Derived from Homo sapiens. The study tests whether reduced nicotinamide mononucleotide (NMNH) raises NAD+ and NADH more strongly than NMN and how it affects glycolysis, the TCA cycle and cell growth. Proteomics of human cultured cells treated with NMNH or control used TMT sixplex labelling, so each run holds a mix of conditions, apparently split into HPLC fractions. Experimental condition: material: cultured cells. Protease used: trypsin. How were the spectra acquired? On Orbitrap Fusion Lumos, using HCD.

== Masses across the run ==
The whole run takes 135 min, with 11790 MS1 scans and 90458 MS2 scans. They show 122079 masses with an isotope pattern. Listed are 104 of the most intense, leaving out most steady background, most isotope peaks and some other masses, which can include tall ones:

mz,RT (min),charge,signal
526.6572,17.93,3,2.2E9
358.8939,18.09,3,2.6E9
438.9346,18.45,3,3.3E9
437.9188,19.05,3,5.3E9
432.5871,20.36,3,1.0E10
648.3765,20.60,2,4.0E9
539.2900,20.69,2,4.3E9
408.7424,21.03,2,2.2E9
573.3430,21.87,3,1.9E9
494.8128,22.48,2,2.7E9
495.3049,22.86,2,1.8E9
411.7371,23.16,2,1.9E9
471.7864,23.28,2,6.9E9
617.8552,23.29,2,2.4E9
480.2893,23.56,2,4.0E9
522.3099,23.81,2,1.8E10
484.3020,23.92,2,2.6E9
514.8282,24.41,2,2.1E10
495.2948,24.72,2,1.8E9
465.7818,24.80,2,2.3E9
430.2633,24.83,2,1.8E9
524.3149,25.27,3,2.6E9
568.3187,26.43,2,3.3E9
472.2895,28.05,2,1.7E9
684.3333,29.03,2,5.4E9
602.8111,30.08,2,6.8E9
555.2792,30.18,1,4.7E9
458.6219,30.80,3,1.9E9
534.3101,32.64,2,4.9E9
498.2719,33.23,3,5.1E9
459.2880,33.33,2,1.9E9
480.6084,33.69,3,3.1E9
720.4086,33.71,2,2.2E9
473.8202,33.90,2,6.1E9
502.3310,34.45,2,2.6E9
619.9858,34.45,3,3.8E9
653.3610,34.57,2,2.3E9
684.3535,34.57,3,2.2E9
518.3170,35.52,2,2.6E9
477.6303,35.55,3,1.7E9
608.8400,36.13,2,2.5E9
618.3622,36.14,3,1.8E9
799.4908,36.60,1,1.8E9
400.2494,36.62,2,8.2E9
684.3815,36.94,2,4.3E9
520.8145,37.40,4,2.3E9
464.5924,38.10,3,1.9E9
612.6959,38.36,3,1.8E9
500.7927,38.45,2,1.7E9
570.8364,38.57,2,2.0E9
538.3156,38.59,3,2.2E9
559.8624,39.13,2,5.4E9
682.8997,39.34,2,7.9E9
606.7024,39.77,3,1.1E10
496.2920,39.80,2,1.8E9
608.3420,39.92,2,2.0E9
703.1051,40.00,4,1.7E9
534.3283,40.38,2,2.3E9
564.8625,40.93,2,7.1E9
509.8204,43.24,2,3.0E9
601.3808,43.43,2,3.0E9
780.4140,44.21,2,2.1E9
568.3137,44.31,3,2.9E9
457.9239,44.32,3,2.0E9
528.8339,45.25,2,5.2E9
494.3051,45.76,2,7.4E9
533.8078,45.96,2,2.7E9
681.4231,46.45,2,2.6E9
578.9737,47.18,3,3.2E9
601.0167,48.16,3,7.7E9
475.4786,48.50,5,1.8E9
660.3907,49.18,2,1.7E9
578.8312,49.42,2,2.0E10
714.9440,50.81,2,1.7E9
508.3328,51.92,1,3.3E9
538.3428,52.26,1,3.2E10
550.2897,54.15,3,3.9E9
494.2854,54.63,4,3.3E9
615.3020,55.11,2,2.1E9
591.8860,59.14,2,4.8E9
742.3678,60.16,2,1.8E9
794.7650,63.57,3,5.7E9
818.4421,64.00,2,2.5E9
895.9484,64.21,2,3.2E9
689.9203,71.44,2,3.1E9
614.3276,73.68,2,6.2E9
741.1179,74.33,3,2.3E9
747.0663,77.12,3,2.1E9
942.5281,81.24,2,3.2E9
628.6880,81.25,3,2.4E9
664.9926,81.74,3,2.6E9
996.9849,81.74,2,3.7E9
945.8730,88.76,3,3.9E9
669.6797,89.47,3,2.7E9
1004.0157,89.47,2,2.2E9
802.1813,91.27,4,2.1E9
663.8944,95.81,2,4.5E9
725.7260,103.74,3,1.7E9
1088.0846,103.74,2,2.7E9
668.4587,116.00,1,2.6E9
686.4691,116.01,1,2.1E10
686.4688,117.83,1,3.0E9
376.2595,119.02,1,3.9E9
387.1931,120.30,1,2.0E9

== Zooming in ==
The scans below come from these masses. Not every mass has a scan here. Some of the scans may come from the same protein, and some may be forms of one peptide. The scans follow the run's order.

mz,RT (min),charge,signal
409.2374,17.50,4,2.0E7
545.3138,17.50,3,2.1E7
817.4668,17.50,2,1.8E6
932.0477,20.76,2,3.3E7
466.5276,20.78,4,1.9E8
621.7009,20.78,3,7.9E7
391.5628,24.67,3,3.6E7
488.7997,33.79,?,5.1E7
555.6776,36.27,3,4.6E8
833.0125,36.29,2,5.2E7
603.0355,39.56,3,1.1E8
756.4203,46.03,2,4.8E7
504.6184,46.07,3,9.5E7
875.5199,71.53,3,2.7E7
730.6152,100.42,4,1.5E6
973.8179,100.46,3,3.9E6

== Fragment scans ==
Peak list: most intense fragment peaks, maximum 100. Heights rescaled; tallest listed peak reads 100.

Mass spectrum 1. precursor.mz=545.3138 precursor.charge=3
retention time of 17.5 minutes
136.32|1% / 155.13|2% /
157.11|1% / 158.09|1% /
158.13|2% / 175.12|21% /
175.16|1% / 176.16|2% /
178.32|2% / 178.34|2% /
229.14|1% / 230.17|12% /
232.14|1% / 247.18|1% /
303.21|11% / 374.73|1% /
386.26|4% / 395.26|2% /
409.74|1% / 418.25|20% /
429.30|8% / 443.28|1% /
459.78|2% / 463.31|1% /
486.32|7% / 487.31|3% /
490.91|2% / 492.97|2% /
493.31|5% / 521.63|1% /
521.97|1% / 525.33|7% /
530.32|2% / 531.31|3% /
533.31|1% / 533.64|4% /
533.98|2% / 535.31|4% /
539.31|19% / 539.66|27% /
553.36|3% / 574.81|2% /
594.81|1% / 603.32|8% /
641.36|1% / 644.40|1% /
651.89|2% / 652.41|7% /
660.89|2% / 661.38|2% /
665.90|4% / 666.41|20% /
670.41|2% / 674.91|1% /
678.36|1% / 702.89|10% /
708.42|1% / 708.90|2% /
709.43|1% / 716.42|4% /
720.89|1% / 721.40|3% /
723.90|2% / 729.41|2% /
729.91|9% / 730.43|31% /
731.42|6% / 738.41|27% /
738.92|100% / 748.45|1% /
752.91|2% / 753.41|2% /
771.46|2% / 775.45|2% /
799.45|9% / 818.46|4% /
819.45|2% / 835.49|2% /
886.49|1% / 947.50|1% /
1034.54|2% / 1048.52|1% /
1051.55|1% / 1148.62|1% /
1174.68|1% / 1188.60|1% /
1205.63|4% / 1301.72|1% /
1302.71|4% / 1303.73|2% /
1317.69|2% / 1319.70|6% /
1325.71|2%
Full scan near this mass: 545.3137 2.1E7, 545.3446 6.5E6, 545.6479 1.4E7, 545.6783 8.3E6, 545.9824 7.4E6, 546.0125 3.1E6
Explained peaks: 730.43 = b10++, 175.12 = y1, 418.25 = y5++, 539.31 = precursor-H2O+++, 230.17 = cleaved tag, 799.45 = b6, 603.32 = y9++, 429.30 = b2, 486.32 = b3, 652.41 = b5-H2O, 731.42 = y4-NH3, 665.90 = b9++, 818.46 = y5-NH3, 1205.63 = y9, 721.40 = b10-H2O++, 835.49 = y5, 1034.54 = y7-NH3, 771.46 = a6, 574.81 = y8++, 670.41 = b5, 661.38 = ESSK[+229.1629] internal, 1051.55 = y7, 947.50 = y6-NH3, 374.73 = y4++, 1148.62 = y8, 644.40 = y3-NH3, 157.11 = y1-H2O, 1188.60 = y9-NH3, 158.09 = y1-NH3, 594.81 = y9-NH3++, 748.45 = y4, 886.49 = b7, 409.74 = y5-NH3++
Leading candidate: AK[+229.1629]GPSESSK[+229.1629]ER
Confidence: 99%
Lower-ranked matches: -

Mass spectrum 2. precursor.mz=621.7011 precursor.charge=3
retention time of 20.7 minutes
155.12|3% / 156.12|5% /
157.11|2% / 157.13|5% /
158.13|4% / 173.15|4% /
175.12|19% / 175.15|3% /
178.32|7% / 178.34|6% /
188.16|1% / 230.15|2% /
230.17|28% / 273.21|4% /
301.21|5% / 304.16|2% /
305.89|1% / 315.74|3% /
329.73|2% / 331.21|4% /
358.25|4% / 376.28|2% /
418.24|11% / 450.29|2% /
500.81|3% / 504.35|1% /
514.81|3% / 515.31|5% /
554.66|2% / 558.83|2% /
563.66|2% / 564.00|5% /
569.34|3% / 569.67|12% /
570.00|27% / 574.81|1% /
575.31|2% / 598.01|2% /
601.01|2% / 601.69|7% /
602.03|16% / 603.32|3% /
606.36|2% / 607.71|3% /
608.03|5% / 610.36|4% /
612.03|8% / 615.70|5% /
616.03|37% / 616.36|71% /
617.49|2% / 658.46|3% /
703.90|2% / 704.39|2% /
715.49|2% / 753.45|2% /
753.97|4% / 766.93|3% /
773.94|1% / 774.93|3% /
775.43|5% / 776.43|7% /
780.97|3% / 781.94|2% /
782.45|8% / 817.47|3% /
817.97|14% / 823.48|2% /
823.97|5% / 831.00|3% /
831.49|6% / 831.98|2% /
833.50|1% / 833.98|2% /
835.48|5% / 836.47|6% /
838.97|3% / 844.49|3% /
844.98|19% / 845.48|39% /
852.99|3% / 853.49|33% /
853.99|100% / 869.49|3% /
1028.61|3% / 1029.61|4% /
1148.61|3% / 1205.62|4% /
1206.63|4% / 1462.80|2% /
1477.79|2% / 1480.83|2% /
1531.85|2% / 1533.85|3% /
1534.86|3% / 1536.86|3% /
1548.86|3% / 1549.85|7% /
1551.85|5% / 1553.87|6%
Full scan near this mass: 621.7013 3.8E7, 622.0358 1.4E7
Against scan 1, this peptide measures about 229.16 Da heavier. The peaks in common include that scan's y1, y5, y5++, y8, y8++, y9 and y9++. Moved by the same mass: that scan's b2 to 658.46, b3 to 715.49, b6 to 1028.61.
Explained peaks: 616.36 = precursor-NH3+++ isotope, 616.03 = precursor-NH3+++, 230.17 = cleaved tag, 844.98 = b10++, 175.12 = y1, 418.24 = y5++, 836.47 = b10-NH3++, 301.21 = b1, 615.70 = precursor-H2O+++, 835.48 = y5, 331.21 = y3++, 1206.63 = y9 isotope, 1205.62 = y9, 358.25 = b3++, 273.21 = a1, 817.47 = y5-H2O, 658.46 = b2, 1028.61 = b6, 514.81 = b6++, 1148.61 = y8, 603.32 = y9++, 781.94 = y10++, 304.16 = y2, 329.73 = b2++, 715.49 = b3, 450.29 = b5++, 157.11 = y1-H2O, 575.31 = y8++ isotope, 574.81 = y8++
Leading candidate: [+229.1629]-AK[+229.1629]GPSESSK[+229.1629]ER
Confidence: 99%
Lower-ranked matches: -

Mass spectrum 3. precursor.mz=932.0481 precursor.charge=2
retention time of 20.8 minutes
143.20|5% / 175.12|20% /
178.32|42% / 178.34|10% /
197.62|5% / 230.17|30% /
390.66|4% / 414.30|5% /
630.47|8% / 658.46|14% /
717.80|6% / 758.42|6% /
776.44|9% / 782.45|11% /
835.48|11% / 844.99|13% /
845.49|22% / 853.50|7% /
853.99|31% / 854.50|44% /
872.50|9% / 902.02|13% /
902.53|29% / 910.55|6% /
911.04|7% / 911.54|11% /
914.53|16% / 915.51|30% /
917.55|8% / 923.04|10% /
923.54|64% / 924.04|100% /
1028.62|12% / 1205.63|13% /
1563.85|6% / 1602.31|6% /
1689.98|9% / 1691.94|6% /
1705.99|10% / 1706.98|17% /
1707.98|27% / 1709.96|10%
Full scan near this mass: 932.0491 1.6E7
The same neutral mass as scan 2, at another charge and at about the same time. Shared peaks include that scan's b2, b10++, y1, y5 and y9.
Explained peaks: 924.04 = precursor-NH3++ isotope, 923.54 = precursor-NH3++, 230.17 = cleaved tag, 845.49 = b10++ isotope, 175.12 = y1, 658.46 = b2, 1205.63 = y9, 844.99 = b10++, 835.48 = y5, 923.04 = precursor-H2O++, 630.47 = a2
Leading candidate: [+229.1629]-AK[+229.1629]GPSESSK[+229.1629]ER
Confidence: 90%
Lower-ranked matches: -

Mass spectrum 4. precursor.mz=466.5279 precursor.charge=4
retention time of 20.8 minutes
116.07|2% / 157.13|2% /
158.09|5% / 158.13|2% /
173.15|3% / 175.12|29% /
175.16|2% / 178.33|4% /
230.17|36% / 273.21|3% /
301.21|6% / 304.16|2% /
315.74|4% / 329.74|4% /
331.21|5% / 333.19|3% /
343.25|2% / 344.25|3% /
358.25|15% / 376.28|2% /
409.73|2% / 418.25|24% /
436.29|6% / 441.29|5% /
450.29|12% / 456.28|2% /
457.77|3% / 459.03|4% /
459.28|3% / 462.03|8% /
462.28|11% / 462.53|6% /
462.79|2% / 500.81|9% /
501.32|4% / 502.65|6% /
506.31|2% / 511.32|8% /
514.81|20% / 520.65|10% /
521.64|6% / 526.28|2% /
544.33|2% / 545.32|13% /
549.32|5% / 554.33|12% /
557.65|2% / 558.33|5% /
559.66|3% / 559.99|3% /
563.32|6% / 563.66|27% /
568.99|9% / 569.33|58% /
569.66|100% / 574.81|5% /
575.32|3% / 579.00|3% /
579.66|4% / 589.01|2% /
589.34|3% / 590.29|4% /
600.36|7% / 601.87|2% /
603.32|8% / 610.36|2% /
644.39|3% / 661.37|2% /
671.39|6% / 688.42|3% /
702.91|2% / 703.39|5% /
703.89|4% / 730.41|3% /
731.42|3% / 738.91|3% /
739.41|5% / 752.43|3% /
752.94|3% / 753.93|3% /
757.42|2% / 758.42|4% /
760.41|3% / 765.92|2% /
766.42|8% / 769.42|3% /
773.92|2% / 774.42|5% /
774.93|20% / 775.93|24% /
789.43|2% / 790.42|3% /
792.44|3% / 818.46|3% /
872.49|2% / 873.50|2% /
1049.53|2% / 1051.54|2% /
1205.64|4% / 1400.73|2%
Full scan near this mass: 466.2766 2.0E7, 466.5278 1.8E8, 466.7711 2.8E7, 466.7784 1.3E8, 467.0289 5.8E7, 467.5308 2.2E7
The same neutral mass as scan 2, in a different charge state and at about the same time. The peaks in common include that scan's b6++, y1, y2, y3++, y5++, y8++, y9 and y9++.
Explained peaks: 230.17 = cleaved tag, 175.12 = y1, 563.66 = b10+++, 418.25 = y5++, 514.81 = b6++, 358.25 = b3++, 450.29 = b5++, 520.65 = b9+++, 603.32 = y9++, 462.03 = precursor-H2O++++, 521.64 = y10+++, 301.21 = b1, 441.29 = b5-H2O++, 158.09 = y1-NH3, 574.81 = y8++, 558.33 = b7++, 549.32 = b7-H2O++, 331.21 = y3++, 329.74 = b2++, 1205.64 = y9, 818.46 = y5-NH3, 731.42 = y4-NH3, 273.21 = a1, 644.39 = y3-NH3, 304.16 = y2, 409.73 = y5-NH3++, 661.37 = ESSK[+229.1629] internal, 526.28 = y7++
Leading candidate: [+229.1629]-AK[+229.1629]GPSESSK[+229.1629]ER
Confidence: 99%
Lower-ranked matches: -
Probable co-eluting peptide: [+229.1629]-IAGEASR/2 at m/z 466.77, with 333.19 = y3, 590.29 = y6, 600.36 = b4, 671.39 = b5

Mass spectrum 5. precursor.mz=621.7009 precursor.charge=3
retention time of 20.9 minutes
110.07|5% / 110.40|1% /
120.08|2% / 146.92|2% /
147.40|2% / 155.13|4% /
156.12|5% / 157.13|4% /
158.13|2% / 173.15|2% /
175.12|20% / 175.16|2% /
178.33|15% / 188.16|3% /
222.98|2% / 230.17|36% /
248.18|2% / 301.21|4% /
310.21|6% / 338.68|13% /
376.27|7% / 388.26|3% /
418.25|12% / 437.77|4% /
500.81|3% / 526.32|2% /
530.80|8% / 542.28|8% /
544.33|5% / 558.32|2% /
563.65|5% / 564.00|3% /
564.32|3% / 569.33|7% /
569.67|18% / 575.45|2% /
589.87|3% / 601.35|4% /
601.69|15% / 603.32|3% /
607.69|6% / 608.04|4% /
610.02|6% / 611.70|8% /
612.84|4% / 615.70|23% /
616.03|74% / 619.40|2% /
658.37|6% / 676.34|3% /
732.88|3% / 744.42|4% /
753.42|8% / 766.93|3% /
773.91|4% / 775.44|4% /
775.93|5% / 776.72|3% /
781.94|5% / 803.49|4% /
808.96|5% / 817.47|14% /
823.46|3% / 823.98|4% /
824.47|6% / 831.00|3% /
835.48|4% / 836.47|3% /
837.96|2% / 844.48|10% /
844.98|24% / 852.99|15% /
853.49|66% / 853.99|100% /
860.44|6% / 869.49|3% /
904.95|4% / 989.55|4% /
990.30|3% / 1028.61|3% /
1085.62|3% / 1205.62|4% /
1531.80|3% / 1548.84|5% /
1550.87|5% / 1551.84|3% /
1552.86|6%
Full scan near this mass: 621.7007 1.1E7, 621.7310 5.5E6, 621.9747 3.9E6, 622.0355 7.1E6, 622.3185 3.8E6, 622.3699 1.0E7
The same precursor as scan 2 and at about the same time. The peaks in common include scan 2's b6, b10++, y1, y5, y5++, y9, y9++ and y10++.
Explained peaks: 616.03 = precursor-NH3+++, 230.17 = cleaved tag, 844.98 = b10++, 615.70 = precursor-H2O+++, 175.12 = y1, 817.47 = y5-H2O, 418.25 = y5++, 781.94 = y10++, 835.48 = y5, 1205.62 = y9, 301.21 = b1, 836.47 = b10-NH3++, 603.32 = y9++, 1028.61 = b6, 558.32 = b7++
Leading candidate: [+229.1629]-AK[+229.1629]GPSESSK[+229.1629]ER
Confidence: 90%
Lower-ranked matches: -

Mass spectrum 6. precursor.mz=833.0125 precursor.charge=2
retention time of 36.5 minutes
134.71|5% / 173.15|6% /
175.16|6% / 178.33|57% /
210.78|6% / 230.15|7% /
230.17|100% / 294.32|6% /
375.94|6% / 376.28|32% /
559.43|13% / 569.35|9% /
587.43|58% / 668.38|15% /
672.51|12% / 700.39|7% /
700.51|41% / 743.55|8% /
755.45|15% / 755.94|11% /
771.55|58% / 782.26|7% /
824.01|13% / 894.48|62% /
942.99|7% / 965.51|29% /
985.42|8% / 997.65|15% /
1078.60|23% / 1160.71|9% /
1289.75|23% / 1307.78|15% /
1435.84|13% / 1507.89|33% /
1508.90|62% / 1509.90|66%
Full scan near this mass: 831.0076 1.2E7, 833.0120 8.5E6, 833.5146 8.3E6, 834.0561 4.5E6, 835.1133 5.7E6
Explained peaks: 230.17 = cleaved tag, 894.48 = y5, 771.55 = b3, 587.43 = b1, 700.51 = b2, 376.28 = y1, 965.51 = y6, 1289.75 = b7, 1078.60 = y7, 668.38 = y3, 997.65 = b5, 824.01 = precursor-H2O++, 559.43 = a1, 672.51 = a2, 1160.71 = b6, 743.55 = a3
Leading candidate: [+229.1629]-K[+229.1629]LAPEYEK[+229.1629]
Confidence: 99%
Lower-ranked matches: -

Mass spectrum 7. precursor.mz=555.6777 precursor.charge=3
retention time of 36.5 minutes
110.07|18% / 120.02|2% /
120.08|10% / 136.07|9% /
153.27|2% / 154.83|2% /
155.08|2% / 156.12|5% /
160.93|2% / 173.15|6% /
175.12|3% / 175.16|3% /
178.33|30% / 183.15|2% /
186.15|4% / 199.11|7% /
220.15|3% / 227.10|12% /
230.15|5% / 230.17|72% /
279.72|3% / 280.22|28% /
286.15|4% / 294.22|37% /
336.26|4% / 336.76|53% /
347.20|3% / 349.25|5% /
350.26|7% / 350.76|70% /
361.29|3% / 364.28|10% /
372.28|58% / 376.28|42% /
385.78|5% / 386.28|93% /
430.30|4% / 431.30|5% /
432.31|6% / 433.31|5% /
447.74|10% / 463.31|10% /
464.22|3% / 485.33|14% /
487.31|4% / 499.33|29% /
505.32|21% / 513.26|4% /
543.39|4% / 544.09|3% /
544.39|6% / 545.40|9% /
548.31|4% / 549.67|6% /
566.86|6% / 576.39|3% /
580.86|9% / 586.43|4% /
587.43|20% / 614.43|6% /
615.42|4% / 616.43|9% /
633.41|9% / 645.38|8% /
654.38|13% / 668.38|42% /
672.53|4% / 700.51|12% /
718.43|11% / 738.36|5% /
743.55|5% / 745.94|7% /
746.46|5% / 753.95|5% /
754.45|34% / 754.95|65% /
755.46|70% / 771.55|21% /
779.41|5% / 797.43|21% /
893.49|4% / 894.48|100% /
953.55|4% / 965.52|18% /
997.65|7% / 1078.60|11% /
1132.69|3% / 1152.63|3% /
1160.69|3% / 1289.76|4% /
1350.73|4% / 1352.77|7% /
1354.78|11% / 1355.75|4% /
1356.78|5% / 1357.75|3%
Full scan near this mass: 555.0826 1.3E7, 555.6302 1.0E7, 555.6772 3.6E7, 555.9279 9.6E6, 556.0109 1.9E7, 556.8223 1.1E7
Same neutral mass as scan 6, in a different charge state and at about the same time. The peaks in common include scan 6's b5, b6, b7, y1, y3, y5, y6 and y7.
Explained peaks: 894.48 = y5, 386.28 = b3++, 230.17 = cleaved tag, 350.76 = b2++, 668.38 = y3, 376.28 = y1, 294.22 = b1++, 499.33 = b5++, 797.43 = y4, 505.32 = y2, 771.55 = b3, 587.43 = b1, 965.52 = y6, 700.51 = b2, 227.10 = PE internal, 1078.60 = y7, 447.74 = y5++, 136.07 = immonium Y, 580.86 = b6++, 645.38 = b7++, 997.65 = b5, 199.11 = PE-CO internal, 549.67 = precursor-H2O+++, 779.41 = y4-H2O, 743.55 = a3, 1289.76 = b7, 487.31 = y2-H2O, 1160.69 = b6
Leading candidate: [+229.1629]-K[+229.1629]LAPEYEK[+229.1629]
Confidence: 99%
Lower-ranked matches: -

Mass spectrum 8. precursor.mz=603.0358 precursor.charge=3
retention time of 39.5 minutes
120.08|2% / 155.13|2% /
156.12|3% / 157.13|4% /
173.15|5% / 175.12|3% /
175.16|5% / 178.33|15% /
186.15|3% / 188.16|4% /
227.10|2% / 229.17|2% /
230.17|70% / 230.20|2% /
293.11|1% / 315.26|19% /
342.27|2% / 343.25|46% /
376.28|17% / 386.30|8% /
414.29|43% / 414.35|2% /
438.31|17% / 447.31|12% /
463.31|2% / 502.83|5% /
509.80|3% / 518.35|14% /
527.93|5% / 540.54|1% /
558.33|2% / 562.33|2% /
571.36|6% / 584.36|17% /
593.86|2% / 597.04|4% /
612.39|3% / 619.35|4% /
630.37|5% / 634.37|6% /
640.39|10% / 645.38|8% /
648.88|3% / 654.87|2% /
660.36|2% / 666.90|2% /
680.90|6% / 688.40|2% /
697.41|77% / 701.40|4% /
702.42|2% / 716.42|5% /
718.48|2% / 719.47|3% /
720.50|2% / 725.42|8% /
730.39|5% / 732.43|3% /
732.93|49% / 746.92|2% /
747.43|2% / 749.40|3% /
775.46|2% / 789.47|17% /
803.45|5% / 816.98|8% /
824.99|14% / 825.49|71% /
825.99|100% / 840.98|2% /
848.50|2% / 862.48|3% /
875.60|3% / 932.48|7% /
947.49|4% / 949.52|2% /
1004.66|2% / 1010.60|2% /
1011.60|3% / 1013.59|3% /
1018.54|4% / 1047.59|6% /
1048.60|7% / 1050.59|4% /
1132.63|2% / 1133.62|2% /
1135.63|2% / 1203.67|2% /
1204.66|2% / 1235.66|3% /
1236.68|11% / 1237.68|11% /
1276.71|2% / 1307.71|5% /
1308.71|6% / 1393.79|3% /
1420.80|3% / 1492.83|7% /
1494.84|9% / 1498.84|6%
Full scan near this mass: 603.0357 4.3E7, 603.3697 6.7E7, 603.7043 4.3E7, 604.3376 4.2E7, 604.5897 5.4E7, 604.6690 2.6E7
Explained peaks: 697.41 = y8++, 230.17 = cleaved tag, 732.93 = y9++, 343.25 = b1, 414.29 = b2, 315.26 = a1, 376.28 = y1, 584.36 = y6++, 438.31 = y4++, 518.35 = y3, 447.31 = y2, 640.39 = b4, 645.38 = b7++, 386.30 = a2, 680.90 = b8++, 502.83 = y5++, 716.42 = b9++, 803.45 = b5, 597.04 = precursor-H2O+++, 648.88 = y7++, 875.60 = y4, 612.39 = a4, 227.10 = PE internal, 1004.66 = y5, 688.40 = y8-H2O++, 293.11 = EY internal
Leading candidate: [+229.1629]-LAPEYEK[+229.1629]AAK[+229.1629]
Confidence: 99%
Lower-ranked matches: -

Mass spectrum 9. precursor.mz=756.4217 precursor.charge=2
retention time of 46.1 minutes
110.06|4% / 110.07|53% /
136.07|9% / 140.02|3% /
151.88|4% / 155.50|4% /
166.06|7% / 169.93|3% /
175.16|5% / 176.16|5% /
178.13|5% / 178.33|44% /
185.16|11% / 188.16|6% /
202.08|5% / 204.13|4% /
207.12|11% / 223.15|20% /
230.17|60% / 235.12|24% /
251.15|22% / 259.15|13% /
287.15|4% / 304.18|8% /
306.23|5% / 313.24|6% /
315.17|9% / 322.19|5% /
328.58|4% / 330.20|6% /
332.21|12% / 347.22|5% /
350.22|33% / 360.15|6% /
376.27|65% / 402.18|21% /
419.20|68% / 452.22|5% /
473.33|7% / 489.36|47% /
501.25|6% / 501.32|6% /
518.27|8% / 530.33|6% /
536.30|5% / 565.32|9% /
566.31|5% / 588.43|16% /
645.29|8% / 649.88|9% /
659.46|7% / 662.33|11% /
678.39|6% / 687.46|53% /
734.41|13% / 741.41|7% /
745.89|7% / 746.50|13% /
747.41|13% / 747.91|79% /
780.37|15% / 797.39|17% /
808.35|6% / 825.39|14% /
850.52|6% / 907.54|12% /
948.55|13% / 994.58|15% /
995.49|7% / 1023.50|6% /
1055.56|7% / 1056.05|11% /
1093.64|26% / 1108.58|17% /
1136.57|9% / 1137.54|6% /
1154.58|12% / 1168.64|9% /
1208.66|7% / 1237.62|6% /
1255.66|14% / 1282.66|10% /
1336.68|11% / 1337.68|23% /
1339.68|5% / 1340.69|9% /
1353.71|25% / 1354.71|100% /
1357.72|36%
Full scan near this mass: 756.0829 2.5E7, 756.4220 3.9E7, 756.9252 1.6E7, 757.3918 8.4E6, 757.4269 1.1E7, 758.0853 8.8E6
Explained peaks: 747.91 = precursor-NH3++, 419.20 = b3, 376.27 = y1, 230.17 = cleaved tag, 687.46 = y4, 489.36 = y2, 1093.64 = y8, 402.18 = b3-NH3, 1108.58 = a10, 797.39 = a7, 994.58 = y7, 825.39 = b7, 747.41 = precursor-H2O++, 907.54 = y6, 662.33 = b6, 1136.57 = b10, 136.07 = immonium Y, 645.29 = b6-NH3, 518.27 = b4, 304.18 = b2, 995.49 = a9, 1208.66 = y9, 850.52 = y5, 501.25 = b4-NH3, 808.35 = b7-NH3, 1023.50 = b9, 678.39 = y10++, 287.15 = b2-NH3
Leading candidate: RFDVSGYPTLK[+229.1629]
Confidence: 50%
Lower-ranked matches: RFDVSGYPTIK[+229.1629] - 50%
Mass alone cannot separate the I and L versions.

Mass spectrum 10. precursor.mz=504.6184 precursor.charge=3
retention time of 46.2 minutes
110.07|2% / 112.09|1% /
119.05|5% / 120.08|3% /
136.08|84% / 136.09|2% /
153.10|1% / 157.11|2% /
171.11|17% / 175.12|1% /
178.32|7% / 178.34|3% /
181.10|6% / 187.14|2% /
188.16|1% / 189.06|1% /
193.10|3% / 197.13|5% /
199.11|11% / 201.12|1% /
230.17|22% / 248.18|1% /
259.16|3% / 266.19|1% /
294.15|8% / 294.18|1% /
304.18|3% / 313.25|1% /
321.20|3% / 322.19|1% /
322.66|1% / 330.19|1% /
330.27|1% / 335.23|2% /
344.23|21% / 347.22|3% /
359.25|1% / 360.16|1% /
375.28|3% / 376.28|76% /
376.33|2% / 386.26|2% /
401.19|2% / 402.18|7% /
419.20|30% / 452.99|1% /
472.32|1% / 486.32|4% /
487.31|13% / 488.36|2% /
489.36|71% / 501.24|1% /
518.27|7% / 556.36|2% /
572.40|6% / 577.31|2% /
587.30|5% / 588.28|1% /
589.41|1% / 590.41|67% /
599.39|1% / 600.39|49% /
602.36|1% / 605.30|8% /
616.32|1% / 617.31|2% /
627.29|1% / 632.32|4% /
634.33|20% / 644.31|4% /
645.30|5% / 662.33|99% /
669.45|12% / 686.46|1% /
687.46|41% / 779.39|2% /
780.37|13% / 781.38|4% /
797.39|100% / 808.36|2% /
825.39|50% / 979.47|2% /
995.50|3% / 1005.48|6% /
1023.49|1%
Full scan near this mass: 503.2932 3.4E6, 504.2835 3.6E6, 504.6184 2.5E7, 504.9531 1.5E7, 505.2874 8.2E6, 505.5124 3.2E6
Explained peaks: 797.39 = a7, 662.33 = b6, 136.08 = immonium Y, 376.28 = y1, 489.36 = y2, 590.41 = y3, 825.39 = b7, 687.46 = y4, 419.20 = b3, 230.17 = cleaved tag, 344.23 = y4++, 634.33 = a6, 171.11 = PT-CO internal, 669.45 = y4-H2O, 199.11 = PT internal, 294.15 = b5-H2O++, 605.30 = b5, 402.18 = b3-NH3, 518.27 = b4, 181.10 = PT-H2O internal, 1005.48 = b9-H2O, 572.40 = y3-H2O, 645.30 = b6-NH3, 587.30 = b5-H2O, 644.31 = b6-H2O, 120.08 = immonium F, 304.18 = b2, 995.50 = a9, 577.31 = a5, 335.23 = y4-H2O++, 808.36 = b7-NH3, 401.19 = b3-H2O, 588.28 = b5-NH3, 1023.49 = b9, 501.24 = b4-NH3, 322.66 = b6-H2O++, 112.09 = immonium R-NH3, 359.25 = y1-NH3
Leading candidate: RFDVSGYPTLK[+229.1629]
Confidence: 50%
Lower-ranked matches: RFDVSGYPTIK[+229.1629] - 50%
Mass alone cannot separate the I and L versions.

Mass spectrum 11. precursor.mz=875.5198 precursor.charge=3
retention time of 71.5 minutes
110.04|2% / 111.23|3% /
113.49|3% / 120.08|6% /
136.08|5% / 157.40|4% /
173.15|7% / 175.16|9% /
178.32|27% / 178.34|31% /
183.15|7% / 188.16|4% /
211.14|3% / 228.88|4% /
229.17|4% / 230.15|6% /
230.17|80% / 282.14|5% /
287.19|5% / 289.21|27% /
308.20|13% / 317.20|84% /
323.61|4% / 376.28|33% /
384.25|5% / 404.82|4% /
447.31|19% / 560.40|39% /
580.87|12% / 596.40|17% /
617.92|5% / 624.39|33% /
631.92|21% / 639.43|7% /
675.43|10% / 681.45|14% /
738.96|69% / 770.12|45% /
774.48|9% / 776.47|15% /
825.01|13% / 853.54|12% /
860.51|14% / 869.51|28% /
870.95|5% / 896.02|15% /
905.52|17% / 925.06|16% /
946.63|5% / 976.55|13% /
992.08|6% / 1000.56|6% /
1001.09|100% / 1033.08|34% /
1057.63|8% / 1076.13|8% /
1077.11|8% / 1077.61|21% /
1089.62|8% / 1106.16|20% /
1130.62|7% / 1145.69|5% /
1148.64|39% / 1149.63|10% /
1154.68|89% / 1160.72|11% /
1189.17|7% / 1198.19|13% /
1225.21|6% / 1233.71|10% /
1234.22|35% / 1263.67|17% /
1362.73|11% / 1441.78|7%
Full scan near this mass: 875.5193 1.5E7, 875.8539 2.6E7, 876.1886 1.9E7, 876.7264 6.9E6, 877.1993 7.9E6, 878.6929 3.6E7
Explained peaks: 1001.09 = y15++, 1154.68 = y18++, 317.20 = b1, 230.17 = cleaved tag, 738.96 = b10++, 770.12 = y18+++, 1148.64 = y9, 560.40 = y3, 1033.08 = b16++, 624.39 = b4, 376.28 = y1, 869.51 = precursor-H2O+++, 289.21 = a1, 631.92 = b8++, 1106.16 = y17++, 447.31 = y2, 905.52 = y6, 596.40 = a4, 1263.67 = y10, 925.06 = b14++, 896.02 = y13++, 776.47 = y5, 681.45 = b9++, 825.01 = b12++, 976.55 = y7, 308.20 = PPI internal, 853.54 = PLAK[+229.1629]VD internal, 1362.73 = y11, 675.43 = y4, 774.48 = b11++, 1057.63 = y16++, 1130.62 = y9-H2O, 183.15 = PI-CO internal, 992.08 = y15-H2O++, 1145.69 = y18-H2O++, 211.14 = PI internal
Leading candidate: [+229.1629]-SPPIPLAK[+229.1629]VDATAETDLAK[+229.1629]
Confidence: 98%
Lower-ranked matches: -

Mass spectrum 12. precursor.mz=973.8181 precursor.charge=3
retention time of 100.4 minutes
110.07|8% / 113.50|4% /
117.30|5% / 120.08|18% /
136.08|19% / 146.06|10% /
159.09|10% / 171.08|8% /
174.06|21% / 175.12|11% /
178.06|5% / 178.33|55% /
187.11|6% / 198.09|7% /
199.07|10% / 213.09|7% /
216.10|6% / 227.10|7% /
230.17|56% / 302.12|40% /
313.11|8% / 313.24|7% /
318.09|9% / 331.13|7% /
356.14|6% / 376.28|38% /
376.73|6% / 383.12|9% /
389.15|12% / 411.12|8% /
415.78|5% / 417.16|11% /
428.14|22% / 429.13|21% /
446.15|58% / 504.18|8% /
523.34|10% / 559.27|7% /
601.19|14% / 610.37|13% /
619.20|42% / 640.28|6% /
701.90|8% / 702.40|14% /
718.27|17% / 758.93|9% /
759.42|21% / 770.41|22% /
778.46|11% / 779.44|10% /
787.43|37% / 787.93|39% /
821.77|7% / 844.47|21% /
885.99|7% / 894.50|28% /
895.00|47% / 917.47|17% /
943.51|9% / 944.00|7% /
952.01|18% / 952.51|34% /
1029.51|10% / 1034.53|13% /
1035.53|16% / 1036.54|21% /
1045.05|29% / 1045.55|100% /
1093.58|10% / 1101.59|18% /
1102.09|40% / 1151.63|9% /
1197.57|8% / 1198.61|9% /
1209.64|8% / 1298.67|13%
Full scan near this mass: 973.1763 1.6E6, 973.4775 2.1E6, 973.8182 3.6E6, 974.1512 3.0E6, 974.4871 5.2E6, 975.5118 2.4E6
Explained peaks: 1045.55 = y6, 446.15 = QSDD internal, 230.17 = cleaved tag, 895.00 = y11++ isotope, 619.20 = b5, 302.12 = b2, 1102.09 = y14++ isotope, 787.93 = y9++ isotope, 376.28 = y1, 787.43 = y9++, 952.51 = y12++ isotope, 1045.05 = y13++, 894.50 = y11++, 770.41 = y4, 1036.54 = y13-NH3++, 174.06 = b1, 120.08 = immonium F, 1101.59 = y14++, 952.01 = y12++, 917.47 = y5, 718.27 = b6, 601.19 = b5-H2O, 610.37 = y3, 389.15 = b3, 417.16 = SDDV internal, 523.34 = y2, 159.09 = immonium W, 146.06 = a1, 758.93 = y8++, 318.09 = SDD internal, 943.51 = y12-NH3++, 504.18 = b4, 701.90 = y7++, 198.09 = QS-H2O internal, 331.13 = QSD internal, 885.99 = y11-NH3++, 216.10 = QS internal
Leading candidate: [+42.0106]-MQSDDVIWDTLGNK[+229.1629]QFC[+57.0215]SFK[+229.1629]
Confidence: 99%
Lower-ranked matches: -

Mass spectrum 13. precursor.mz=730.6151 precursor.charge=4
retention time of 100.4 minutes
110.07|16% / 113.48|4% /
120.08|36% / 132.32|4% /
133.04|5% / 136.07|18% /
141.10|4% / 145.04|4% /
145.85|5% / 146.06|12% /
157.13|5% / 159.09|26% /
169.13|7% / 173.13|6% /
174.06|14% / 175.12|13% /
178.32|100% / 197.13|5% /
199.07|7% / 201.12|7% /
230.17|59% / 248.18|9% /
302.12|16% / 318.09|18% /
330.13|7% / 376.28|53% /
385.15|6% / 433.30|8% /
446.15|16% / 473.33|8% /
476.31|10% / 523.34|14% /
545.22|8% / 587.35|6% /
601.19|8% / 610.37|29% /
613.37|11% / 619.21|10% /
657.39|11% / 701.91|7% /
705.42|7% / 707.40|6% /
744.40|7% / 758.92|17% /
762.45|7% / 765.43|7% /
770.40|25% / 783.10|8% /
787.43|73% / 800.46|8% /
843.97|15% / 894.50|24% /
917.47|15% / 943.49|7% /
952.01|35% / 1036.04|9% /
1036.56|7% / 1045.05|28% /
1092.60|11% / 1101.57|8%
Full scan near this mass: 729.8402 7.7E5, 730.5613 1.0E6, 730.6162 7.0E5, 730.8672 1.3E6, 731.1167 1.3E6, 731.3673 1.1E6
Same neutral mass as scan 12, at another charge and at about the same time. The peaks in common include that scan's y4, y5, y7++, y8++, y9++, y11++, y12++ and y13++.
Explained peaks: 787.43 = y9++, 230.17 = cleaved tag, 376.28 = y1, 120.08 = immonium F, 952.01 = y12++, 610.37 = y3, 1045.05 = y13++, 159.09 = immonium W, 770.40 = y4, 894.50 = y11++, 318.09 = SDD internal, 758.92 = y8++, 446.15 = QSDD internal, 302.12 = b2, 843.97 = y10++, 917.47 = y5, 174.06 = b1, 523.34 = y2, 146.06 = a1, 657.39 = GNK[+229.1629]Q internal, 1092.60 = y14-H2O++, 619.21 = b5, 1036.04 = y13-H2O++, 601.19 = b5-H2O, 701.91 = y7++, 943.49 = y12-NH3++, 330.13 = DDV internal, 133.04 = immonium C(cam)
Leading candidate: [+42.0106]-MQSDDVIWDTLGNK[+229.1629]QFC[+57.0215]SFK[+229.1629]
Confidence: 99%
Lower-ranked matches: -

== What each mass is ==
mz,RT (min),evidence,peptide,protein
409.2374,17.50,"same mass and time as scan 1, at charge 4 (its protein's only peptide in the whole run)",AK[+229.1629]GPSESSK[+229.1629]ER,DTD1 (rests on one peptide)
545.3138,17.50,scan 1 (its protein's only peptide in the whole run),AK[+229.1629]GPSESSK[+229.1629]ER,DTD1 (rests on one peptide)
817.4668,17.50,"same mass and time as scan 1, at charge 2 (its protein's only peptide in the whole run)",AK[+229.1629]GPSESSK[+229.1629]ER,DTD1 (rests on one peptide)
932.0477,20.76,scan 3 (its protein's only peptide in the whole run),[+229.1629]-AK[+229.1629]GPSESSK[+229.1629]ER,DTD1 (rests on one peptide)
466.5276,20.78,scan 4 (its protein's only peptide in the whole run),[+229.1629]-AK[+229.1629]GPSESSK[+229.1629]ER,DTD1 (rests on one peptide)
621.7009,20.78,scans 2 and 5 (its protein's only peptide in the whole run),[+229.1629]-AK[+229.1629]GPSESSK[+229.1629]ER,DTD1 (rests on one peptide)
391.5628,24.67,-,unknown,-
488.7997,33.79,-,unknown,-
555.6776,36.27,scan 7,[+229.1629]-K[+229.1629]LAPEYEK[+229.1629],PDIA4
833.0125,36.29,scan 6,[+229.1629]-K[+229.1629]LAPEYEK[+229.1629],PDIA4
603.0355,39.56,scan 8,[+229.1629]-LAPEYEK[+229.1629]AAK[+229.1629],PDIA4
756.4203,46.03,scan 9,RFDVSGYPTLK[+229.1629] (I or L uncertain),PDIA4
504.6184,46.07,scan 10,RFDVSGYPTLK[+229.1629] (I or L uncertain),PDIA4
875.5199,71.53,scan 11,[+229.1629]-SPPIPLAK[+229.1629]VDATAETDLAK[+229.1629],PDIA4
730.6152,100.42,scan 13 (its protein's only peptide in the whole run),[+42.0106]-MQSDDVIWDTLGNK[+229.1629]QFC[+57.0215]SFK[+229.1629],MAK16 (rests on one peptide)
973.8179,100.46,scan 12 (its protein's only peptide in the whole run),[+42.0106]-MQSDDVIWDTLGNK[+229.1629]QFC[+57.0215]SFK[+229.1629],MAK16 (rests on one peptide)

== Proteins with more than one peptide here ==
- Scans 6, 7, 8, 9, 10 and 11: 4 peptides of Protein disulfide-isomerase A4 (PDIA4, P13667). These scans cover residues 131-141, 211-221 and 227-245 of its 645 residues.